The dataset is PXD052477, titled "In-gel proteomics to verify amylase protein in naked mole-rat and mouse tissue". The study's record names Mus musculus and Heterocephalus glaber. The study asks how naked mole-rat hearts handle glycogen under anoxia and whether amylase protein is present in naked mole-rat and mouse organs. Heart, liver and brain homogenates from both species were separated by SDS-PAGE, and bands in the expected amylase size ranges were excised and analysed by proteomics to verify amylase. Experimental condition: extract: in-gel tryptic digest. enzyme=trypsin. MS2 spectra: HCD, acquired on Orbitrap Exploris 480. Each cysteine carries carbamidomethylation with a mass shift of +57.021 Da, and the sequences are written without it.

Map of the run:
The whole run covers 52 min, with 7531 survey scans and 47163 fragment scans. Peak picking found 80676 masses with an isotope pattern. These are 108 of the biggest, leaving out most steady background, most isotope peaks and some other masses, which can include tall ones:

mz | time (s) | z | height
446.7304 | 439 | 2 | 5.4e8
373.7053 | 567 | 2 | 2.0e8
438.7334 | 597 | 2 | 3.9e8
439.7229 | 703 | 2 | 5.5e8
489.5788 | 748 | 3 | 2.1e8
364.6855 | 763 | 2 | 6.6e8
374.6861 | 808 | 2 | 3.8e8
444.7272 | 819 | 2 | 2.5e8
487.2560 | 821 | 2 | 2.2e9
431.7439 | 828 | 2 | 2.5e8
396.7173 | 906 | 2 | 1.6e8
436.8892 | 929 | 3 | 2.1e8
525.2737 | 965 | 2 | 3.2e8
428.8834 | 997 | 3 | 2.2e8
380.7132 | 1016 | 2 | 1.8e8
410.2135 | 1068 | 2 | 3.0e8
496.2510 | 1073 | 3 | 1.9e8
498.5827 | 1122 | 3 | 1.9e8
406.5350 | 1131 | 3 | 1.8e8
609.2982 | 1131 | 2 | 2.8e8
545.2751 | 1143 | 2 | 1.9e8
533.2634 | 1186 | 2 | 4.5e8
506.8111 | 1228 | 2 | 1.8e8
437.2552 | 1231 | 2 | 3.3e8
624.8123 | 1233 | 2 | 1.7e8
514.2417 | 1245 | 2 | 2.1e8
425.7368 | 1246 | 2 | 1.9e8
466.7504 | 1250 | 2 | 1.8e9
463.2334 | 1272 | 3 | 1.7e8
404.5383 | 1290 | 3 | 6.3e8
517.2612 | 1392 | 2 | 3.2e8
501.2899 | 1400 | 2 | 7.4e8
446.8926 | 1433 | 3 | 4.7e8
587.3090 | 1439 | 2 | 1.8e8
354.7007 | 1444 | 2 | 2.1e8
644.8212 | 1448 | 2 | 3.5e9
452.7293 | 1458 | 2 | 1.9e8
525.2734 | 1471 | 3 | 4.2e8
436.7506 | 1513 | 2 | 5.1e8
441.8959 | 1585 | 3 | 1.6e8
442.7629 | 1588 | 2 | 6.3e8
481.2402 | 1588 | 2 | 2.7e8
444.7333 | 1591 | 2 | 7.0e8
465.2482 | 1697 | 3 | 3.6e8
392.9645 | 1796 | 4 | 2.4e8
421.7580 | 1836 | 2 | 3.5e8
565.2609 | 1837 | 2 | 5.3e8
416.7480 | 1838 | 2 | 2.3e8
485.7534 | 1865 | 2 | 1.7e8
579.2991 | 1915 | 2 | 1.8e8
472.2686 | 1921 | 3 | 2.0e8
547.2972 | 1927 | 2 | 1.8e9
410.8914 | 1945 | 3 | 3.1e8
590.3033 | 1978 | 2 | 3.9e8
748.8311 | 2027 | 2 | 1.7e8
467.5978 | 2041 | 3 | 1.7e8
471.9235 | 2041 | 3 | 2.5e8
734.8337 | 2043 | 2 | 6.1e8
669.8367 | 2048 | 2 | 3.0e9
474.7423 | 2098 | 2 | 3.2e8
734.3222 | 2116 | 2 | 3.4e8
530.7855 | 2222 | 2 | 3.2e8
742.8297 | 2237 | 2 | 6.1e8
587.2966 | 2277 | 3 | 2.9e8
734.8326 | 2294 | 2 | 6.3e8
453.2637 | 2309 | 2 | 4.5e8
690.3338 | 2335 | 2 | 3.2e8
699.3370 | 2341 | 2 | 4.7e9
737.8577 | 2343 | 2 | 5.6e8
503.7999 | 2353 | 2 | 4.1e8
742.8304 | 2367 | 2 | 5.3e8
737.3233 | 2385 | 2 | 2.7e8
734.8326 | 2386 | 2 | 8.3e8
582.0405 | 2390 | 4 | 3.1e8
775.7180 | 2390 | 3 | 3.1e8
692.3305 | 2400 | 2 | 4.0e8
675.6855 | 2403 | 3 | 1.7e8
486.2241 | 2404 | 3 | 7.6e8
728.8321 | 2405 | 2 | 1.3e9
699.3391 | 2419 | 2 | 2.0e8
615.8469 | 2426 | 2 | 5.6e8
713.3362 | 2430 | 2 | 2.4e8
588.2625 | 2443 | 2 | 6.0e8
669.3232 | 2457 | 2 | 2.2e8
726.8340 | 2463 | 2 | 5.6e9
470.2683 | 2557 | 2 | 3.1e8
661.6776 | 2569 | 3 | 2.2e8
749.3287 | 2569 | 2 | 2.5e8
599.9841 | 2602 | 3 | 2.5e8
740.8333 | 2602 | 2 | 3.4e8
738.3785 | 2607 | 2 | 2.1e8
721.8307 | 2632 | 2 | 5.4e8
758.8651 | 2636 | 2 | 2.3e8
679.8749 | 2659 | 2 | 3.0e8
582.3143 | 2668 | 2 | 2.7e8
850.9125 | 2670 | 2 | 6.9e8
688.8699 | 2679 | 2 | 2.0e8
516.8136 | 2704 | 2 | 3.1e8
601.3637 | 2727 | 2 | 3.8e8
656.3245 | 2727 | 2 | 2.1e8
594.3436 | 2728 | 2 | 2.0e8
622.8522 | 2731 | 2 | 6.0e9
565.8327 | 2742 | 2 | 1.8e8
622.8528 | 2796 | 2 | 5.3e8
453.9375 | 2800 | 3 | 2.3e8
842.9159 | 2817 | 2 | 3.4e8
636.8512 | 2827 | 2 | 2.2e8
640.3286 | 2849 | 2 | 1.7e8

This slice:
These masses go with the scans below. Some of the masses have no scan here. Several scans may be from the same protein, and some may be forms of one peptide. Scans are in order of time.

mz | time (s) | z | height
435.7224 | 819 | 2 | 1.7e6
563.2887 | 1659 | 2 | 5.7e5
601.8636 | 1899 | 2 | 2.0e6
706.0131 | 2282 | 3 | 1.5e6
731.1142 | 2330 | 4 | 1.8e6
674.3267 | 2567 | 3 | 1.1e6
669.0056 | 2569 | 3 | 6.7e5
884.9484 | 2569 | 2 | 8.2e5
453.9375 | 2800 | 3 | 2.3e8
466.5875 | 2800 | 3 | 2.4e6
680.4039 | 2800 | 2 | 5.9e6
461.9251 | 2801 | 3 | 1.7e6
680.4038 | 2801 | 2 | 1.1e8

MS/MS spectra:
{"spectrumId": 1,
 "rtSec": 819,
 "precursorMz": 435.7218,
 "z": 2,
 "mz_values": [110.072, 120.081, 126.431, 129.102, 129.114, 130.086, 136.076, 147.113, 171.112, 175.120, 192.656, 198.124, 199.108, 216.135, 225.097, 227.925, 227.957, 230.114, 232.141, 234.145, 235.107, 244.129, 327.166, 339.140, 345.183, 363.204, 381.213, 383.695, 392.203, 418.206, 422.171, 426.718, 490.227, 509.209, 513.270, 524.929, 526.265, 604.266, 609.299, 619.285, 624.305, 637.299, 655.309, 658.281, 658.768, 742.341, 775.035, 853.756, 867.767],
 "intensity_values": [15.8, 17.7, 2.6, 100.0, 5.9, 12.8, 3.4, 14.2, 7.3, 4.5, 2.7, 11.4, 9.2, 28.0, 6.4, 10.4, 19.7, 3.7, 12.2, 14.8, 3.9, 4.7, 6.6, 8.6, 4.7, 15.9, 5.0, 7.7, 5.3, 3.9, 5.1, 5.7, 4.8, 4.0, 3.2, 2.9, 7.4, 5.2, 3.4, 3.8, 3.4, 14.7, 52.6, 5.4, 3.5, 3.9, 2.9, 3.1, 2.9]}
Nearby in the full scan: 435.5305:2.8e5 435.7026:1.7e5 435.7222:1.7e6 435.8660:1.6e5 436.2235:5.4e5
Candidates, best first: no peptide assigned

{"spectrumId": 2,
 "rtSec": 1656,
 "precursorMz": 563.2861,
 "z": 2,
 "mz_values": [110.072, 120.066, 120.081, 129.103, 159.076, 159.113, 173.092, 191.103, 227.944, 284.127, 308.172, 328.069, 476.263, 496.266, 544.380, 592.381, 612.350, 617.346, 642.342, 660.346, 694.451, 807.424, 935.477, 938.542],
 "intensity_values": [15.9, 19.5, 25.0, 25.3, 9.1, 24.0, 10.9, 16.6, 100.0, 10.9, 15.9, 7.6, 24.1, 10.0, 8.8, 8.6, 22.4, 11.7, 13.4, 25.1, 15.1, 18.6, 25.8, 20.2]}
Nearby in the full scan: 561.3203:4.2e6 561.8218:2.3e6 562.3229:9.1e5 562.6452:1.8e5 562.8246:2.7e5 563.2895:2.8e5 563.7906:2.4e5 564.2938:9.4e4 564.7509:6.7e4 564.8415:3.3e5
Candidates, best first: {"IGHPAPSFQAT": "highly likely"}
Matched peaks:
110.072  imm H
120.066  y1
120.081  imm F
173.092  y2-H2O
191.103  y2
308.172  b3
476.263  b5
642.342  b7-H2O
660.346  b7
807.424  b8
935.477  b9

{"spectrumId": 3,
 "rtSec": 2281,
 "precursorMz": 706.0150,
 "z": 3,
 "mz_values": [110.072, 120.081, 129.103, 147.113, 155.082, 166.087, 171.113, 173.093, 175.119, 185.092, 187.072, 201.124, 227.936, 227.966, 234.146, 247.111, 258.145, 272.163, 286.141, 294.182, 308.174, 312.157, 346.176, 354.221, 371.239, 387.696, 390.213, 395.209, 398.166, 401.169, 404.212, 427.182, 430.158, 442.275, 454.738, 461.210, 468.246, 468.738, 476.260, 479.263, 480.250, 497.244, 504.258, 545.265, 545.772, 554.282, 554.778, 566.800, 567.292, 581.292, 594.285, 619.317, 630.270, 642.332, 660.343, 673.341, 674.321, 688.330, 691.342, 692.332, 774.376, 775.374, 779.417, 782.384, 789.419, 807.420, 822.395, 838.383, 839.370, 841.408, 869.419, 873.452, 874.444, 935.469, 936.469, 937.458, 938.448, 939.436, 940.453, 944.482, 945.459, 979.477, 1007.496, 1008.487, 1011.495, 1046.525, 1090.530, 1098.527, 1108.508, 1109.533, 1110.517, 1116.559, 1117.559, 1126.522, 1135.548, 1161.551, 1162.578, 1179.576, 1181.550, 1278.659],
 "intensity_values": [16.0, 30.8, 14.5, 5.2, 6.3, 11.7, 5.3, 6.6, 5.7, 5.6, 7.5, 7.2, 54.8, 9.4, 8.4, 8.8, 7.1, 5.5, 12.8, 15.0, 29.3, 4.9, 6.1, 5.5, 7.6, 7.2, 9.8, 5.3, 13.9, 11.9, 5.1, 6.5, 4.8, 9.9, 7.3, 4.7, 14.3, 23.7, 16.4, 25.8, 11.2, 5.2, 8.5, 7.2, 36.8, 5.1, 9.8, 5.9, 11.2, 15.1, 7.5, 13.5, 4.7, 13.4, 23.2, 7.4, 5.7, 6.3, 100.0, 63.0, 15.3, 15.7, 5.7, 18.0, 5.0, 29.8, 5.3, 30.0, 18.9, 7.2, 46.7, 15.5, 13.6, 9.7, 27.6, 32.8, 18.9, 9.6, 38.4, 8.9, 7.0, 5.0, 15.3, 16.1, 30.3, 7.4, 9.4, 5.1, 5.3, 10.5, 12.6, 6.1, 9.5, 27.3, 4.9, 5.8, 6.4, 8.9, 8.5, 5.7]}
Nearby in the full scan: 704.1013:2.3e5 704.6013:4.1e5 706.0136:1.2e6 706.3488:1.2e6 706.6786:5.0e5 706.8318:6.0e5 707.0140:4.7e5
Compared with scan 2, this peptide measures about 990.47 Da heavier. The peaks in common include that scan's b3, b5, b7 and b8.
Candidates, best first: {"IGHPAPSFQ[Deamidated]ATAVM[Oxidation]PDGQFK": "highly likely"}
Matched peaks:
110.072  imm H
120.081  imm F
129.103  y1-H2O
147.113  y1
155.082  int AT-H2O
171.113  b2
173.093  int AT
185.092  int PS
247.111  int VM[Oxidation]
272.163  int TAV
294.182  y2
308.174  b3
346.176  y6²⁺
395.209  b8-H2O²⁺
398.166  int PDGQ
404.212  b8²⁺
468.738  b9²⁺
476.260  b5
479.263  y4
504.258  b10²⁺
545.772  b11-H2O²⁺
554.778  b11²⁺
581.292  b12-H2O²⁺
594.285  y5
642.332  b7-H2O
660.343  b7
673.341  y6-H2O
674.321  y6-NH3
691.342  y6
789.419  b8-H2O
807.420  b8
838.383  y7
839.370  b17-NH3²⁺
873.452  y8-CH4SO
936.469  b9
937.458  y8
944.482  y9-CH4SO
1007.496  b10
1008.487  y9
1090.530  b11-H2O
1109.533  y10
1161.551  b12-H2O
1162.578  y11-H2O
1179.576  b12
1278.659  b13

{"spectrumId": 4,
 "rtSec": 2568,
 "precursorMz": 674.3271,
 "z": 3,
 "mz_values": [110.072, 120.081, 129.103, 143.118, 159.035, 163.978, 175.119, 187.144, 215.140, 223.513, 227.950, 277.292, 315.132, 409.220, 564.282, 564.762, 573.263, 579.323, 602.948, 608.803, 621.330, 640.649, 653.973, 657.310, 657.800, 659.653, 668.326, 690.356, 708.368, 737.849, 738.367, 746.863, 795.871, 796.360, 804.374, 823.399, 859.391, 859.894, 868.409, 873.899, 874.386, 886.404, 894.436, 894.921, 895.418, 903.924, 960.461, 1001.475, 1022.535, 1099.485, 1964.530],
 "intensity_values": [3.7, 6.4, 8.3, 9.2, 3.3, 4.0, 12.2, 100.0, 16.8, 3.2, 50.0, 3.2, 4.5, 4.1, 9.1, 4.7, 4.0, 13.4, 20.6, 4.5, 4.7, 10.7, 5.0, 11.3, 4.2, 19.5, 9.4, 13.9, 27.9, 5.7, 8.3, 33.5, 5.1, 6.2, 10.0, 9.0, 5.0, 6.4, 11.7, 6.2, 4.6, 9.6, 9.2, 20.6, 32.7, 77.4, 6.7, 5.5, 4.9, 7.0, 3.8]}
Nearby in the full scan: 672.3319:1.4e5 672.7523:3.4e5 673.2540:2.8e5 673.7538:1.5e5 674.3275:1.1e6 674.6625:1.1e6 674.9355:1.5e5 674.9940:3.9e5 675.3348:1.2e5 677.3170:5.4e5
Candidates, best first: {"TIAQDYGVLKADEGISFR + a calcium ion in place of two protons (+37.947 Da) (site open)": "highly likely"}
Matched peaks:
120.081  imm F
175.119  y1
187.144  a2
215.140  b2
409.220  y3
564.282  b10²⁺
579.323  y5
602.948  y16³⁺
640.649  y17³⁺
657.310  b12²⁺
668.326  p-H2O³⁺
690.356  y6-H2O
708.368  y6
795.871  y14-NH3²⁺
804.374  y14²⁺
823.399  y7
859.391  y15-H2O²⁺
859.894  y15-NH3²⁺
868.409  y15²⁺
894.436  y8
894.921  y16-H2O²⁺
895.418  y16-NH3²⁺
903.924  y16²⁺
960.461  y17²⁺
1022.535  y9

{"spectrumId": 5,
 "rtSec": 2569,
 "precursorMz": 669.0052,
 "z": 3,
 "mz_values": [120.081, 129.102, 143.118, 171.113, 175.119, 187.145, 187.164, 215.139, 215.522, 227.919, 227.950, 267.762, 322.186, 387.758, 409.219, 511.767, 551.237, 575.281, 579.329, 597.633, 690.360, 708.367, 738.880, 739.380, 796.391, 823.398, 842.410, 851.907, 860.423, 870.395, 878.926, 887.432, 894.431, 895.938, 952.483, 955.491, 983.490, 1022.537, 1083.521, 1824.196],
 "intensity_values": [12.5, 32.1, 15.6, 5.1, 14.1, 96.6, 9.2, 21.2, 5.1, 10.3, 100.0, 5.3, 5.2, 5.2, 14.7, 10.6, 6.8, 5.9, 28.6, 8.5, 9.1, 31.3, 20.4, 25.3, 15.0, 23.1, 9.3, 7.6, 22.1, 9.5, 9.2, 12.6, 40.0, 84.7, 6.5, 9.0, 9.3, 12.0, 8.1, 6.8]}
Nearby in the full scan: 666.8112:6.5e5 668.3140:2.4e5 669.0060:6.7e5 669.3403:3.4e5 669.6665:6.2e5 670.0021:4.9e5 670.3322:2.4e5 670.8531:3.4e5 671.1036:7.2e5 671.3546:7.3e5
Relative to scan 4, the neutral mass is about 15.97 Da lighter. The peaks in common include scan 4's b2, y1, y3, y5, y6, y7, y8 and y9. Moved by the same mass, divided by the ion's charge: that scan's y14²⁺ to 796.391, y15²⁺ to 860.423, y16²⁺ to 895.938, y17²⁺ to 952.483.
Candidates, best first: {"TIAQDYGVLKADEGISFR plus a sodium ion in place of a proton (+21.982 Da), site not determined": "highly likely"}
Matched peaks:
120.081  imm F
143.118  int GI-CO
171.113  int GI
175.119  y1
187.145  a2
215.139  b2
322.186  y2
409.219  y3
511.767  y9²⁺
551.237  b5
579.329  y5
690.360  y6-H2O
708.367  y6
796.391  y14²⁺
823.398  y7
842.410  b16²⁺
851.907  y15-NH3²⁺
860.423  y15²⁺
870.395  b8
887.432  y16-NH3²⁺
894.431  y8
895.938  y16²⁺
952.483  y17²⁺
955.491  a9
983.490  b9
1022.537  y9

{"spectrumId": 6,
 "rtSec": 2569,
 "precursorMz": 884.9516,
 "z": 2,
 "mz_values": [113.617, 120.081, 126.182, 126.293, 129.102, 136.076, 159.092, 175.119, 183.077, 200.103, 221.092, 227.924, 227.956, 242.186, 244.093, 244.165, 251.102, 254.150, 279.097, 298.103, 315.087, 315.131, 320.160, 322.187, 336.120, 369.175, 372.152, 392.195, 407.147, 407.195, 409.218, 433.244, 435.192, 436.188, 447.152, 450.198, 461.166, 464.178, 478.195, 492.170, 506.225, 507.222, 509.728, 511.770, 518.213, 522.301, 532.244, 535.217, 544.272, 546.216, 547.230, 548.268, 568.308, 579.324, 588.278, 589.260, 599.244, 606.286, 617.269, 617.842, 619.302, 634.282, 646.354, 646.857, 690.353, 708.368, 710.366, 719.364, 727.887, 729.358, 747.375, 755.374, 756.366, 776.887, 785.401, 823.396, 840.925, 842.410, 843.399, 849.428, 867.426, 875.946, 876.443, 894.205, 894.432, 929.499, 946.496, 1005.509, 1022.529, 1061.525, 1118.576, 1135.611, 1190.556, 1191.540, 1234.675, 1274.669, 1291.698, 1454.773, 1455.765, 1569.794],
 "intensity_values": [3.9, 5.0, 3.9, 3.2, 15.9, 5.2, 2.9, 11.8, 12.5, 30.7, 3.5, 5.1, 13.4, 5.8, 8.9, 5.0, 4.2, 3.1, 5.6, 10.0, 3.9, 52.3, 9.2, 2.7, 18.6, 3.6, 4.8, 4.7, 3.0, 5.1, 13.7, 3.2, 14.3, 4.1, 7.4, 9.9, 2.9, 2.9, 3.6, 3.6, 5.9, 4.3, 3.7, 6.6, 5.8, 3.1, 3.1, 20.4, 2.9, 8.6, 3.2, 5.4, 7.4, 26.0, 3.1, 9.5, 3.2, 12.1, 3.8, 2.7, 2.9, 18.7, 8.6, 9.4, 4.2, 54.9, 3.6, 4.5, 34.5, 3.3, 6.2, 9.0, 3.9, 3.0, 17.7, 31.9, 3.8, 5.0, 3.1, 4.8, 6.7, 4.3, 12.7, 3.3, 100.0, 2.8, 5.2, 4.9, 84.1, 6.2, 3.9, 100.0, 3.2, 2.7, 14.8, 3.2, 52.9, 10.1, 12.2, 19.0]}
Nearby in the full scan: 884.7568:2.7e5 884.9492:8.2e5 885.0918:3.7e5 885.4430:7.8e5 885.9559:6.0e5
Compared with scan 5, this peptide measures about 236.11 Da lighter. The two peak together, so the shorter may have broken off the longer in the ion source. The peaks in common include that scan's y2, y3, y5, y6, y7, y8, y9 and y9²⁺. Shifted by that mass: that scan's b5 to 315.131 (b3 here), b8 to 634.282 (b6 here), b9 to 747.375 (b7 here).
Candidates, best first: {"AQDYGVLKADEGISFR": "almost certain"}
Matched peaks:
120.081  imm F
136.076  imm Y
175.119  y1
183.077  b2-NH3
200.103  b2
221.092  int YG
242.186  int LK
244.093  int QD
251.102  int DY-CO
279.097  int DY
298.103  b3-NH3
315.131  b3
320.160  int YGV
322.187  y2
336.120  int DYG
392.195  y3-NH3
409.218  y3
433.244  int YGVL
450.198  a4
461.166  b4-NH3
464.178  int QDYG
478.195  b4
507.222  a5
511.770  y9²⁺
522.301  y4
535.217  b5
568.308  y10²⁺
579.324  y5
606.286  a6
617.842  y11²⁺
634.282  b6
646.354  y12²⁺
646.857  y12²⁺ M+1
690.353  y6-H2O
708.368  y6
719.364  y13-NH3²⁺
727.887  y13²⁺
729.358  b7-H2O
747.375  b7
776.887  y14-NH3²⁺
785.401  y14²⁺
823.396  y7
840.925  y15-NH3²⁺
849.428  y15²⁺
875.946  p-H2O²⁺
876.443  p-NH3²⁺
894.432  y8
946.496  b9
1005.509  y9-NH3
1022.529  y9
1061.525  b10
1118.576  y10-NH3
1135.611  y10
1190.556  b11
1234.675  y11
1274.669  y12-NH3
1291.698  y12
1454.773  y13
1455.765  y13 M+1
1569.794  y14

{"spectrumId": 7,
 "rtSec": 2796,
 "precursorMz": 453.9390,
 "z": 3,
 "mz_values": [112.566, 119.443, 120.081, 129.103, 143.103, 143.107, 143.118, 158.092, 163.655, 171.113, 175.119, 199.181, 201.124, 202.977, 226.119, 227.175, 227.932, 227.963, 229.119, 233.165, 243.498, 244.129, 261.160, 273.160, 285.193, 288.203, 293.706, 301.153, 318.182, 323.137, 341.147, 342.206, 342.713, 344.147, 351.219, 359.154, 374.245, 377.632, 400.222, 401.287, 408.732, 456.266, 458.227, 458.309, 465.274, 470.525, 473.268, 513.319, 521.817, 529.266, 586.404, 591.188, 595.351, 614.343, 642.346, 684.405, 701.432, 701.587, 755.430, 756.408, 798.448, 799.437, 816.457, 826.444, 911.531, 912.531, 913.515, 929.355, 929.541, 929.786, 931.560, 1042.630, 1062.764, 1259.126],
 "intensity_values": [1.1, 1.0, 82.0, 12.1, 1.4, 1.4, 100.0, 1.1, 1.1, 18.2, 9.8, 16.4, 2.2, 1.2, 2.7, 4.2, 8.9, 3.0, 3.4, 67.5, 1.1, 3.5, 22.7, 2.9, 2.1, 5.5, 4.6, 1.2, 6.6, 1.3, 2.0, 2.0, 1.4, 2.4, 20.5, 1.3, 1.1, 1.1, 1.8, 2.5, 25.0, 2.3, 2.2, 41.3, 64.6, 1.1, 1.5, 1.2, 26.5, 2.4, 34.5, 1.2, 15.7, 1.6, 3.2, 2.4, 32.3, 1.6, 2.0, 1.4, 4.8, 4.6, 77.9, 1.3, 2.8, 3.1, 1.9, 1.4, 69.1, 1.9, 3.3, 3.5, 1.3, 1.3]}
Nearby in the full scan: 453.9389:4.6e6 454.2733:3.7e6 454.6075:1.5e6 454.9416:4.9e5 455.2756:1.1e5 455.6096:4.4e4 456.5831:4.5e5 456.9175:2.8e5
Candidates, best first: {"GLFIIDDKGILR": "almost certain"}
Matched peaks:
120.081  imm F
143.118  a2
158.092  y1-NH3
171.113  b2
175.119  y1
199.181  int II-CO
201.124  int ID-CO
227.175  int II
229.119  int ID
233.165  int LF-CO
244.129  int DK
261.160  int LF
285.193  y5-NH3²⁺
288.203  y2
293.706  y5²⁺
301.153  int DKG
318.182  b3
344.147  int IDD
351.219  y6²⁺
359.154  int DDK
374.245  int LFI
400.222  y7-NH3²⁺
401.287  y3
408.732  y7²⁺
456.266  y8-H2O²⁺
458.309  y4
465.274  y8²⁺
521.817  y9²⁺
586.404  y5
595.351  y10²⁺
684.405  y6-NH3
701.432  y6
798.448  y7-H2O
799.437  y7-NH3
816.457  y7
911.531  y8-H2O
912.531  y8-H2O M+1
929.541  y8
1042.630  y9

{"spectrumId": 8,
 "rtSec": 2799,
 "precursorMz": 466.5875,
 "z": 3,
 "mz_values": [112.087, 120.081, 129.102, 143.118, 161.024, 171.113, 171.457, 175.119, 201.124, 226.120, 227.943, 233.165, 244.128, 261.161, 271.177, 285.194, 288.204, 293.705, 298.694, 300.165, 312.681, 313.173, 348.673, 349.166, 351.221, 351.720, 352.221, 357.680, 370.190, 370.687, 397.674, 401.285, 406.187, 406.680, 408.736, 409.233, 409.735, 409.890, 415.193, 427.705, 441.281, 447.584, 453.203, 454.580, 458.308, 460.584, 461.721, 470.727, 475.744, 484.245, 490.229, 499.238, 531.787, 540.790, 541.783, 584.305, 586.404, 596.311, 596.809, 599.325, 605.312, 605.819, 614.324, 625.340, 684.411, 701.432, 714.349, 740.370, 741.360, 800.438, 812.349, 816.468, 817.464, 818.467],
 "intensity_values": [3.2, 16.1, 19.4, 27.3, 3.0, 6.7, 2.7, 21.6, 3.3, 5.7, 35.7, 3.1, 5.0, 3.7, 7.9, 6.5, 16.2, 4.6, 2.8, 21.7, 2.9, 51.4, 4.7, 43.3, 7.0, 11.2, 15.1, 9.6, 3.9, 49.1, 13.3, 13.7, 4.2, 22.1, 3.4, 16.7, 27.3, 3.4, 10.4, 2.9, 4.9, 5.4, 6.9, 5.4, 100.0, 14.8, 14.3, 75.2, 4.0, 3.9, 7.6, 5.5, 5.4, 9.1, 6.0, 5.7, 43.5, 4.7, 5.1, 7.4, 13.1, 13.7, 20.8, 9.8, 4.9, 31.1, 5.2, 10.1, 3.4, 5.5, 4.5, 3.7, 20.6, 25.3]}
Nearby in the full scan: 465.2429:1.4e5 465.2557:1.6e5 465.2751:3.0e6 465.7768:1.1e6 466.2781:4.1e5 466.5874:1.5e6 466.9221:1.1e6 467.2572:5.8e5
Compared with scan 7, this peptide measures about 37.95 Da heavier. Shared peaks include scan 7's y1, y2, y3, y4, y5, y5²⁺, y6 and y6²⁺. Moved by the same mass, divided by the ion's charge: that scan's y7²⁺ to 427.705, y8²⁺ to 484.245, y9²⁺ to 540.790, y10²⁺ to 614.324.
Candidates, best first: {"GLFIIDDKGILR + a calcium ion in place of two protons (+37.947 Da) (site open)": "highly likely"}
Matched peaks:
112.087  imm R-NH3
120.081  imm F
143.118  a2
171.113  b2
175.119  y1
233.165  int LF-CO
244.128  int DK
261.161  int LF
271.177  y2-NH3
285.194  y5-NH3²⁺
288.204  y2
293.705  y5²⁺
351.221  y6²⁺
401.285  y3
427.705  y7²⁺
441.281  y4-NH3
458.308  y4
460.584  p-H2O³⁺
461.721  b8-H2O²⁺
470.727  b8²⁺
484.245  y8²⁺
490.229  b9-H2O²⁺
499.238  b9²⁺
531.787  y9-H2O²⁺
540.790  y9²⁺
586.404  y5
605.312  y10-H2O²⁺
605.819  y10-H2O²⁺ M+1
614.324  y10²⁺
684.411  y6-NH3
701.432  y6
812.349  b7

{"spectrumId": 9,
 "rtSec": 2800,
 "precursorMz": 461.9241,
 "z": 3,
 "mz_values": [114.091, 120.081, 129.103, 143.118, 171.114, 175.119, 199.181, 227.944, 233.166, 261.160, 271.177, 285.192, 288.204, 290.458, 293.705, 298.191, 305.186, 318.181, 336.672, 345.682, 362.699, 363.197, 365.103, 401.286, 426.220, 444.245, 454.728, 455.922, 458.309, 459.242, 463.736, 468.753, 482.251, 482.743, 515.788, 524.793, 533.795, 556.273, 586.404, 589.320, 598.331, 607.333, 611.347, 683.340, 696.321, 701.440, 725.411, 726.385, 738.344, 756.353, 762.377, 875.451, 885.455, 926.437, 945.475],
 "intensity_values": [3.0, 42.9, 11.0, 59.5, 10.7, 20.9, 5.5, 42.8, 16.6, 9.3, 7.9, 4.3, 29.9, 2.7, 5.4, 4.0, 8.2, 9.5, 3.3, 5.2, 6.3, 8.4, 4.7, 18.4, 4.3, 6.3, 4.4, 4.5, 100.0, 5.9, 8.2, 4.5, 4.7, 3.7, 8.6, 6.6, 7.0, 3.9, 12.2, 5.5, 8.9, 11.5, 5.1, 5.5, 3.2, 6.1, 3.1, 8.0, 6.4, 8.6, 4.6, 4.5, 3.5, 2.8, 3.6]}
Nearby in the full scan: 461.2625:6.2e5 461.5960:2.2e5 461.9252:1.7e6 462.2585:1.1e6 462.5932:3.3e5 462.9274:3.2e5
Against scan 7, the neutral mass is about 23.96 Da heavier. Shared peaks include that scan's b3, y1, y2, y3, y4, y5, y5²⁺ and y6. Shifted by that mass, divided by the ion's charge: that scan's y9²⁺ to 533.795, y10²⁺ to 607.333.
Candidates, best first: {"GLFIIDDKGILR, carrying an aluminium ion in place of three protons (+23.958 Da) at an undetermined site": "highly likely"}
Matched peaks:
120.081  imm F
143.118  a2
171.114  b2
175.119  y1
233.166  int LF-CO
261.160  int LF
271.177  y2-NH3
285.192  y5-NH3²⁺
288.204  y2
293.705  y5²⁺
318.181  b3
401.286  y3
454.728  b8-H2O²⁺
455.922  p-H2O³⁺
458.309  y4
463.736  b8²⁺
524.793  y9-H2O²⁺
533.795  y9²⁺
586.404  y5
598.331  y10-H2O²⁺
607.333  y10²⁺
683.340  b6
701.440  y6

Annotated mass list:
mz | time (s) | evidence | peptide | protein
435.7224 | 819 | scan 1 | no label | -
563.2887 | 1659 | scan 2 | IGHPAPSFQAT | Prdx1
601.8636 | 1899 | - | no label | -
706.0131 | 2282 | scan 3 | IGHPAPSFQ[Deamidated]ATAVM[Oxidation]PDGQFK | Prdx1
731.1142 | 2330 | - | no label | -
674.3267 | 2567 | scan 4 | TIAQDYGVLKADEGISFR plus a calcium ion in place of two protons (+37.947 Da), site not determined | Prdx1
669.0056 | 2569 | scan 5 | TIAQDYGVLKADEGISFR plus a sodium ion in place of a proton (+21.982 Da), site not determined | Prdx1
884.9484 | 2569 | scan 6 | AQDYGVLKADEGISFR | Prdx1
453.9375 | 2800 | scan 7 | GLFIIDDKGILR | Prdx1
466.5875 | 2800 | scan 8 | GLFIIDDKGILR + a calcium ion in place of two protons (+37.947 Da) (site open) | Prdx1
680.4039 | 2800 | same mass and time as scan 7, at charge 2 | GLFIIDDKGILR | Prdx1
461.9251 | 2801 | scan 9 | GLFIIDDKGILR + an aluminium ion in place of three protons (+23.958 Da) (site open) | Prdx1
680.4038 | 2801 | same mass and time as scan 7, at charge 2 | GLFIIDDKGILR | Prdx1

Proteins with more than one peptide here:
- Scans 2, 3, 4, 5, 6, 7, 8 and 9: 5 peptides of Peroxiredoxin-1 (Prdx1, G5ARW1, Heterocephalus glaber). These scans cover residues 8-27 and 111-140 of its 199 residues.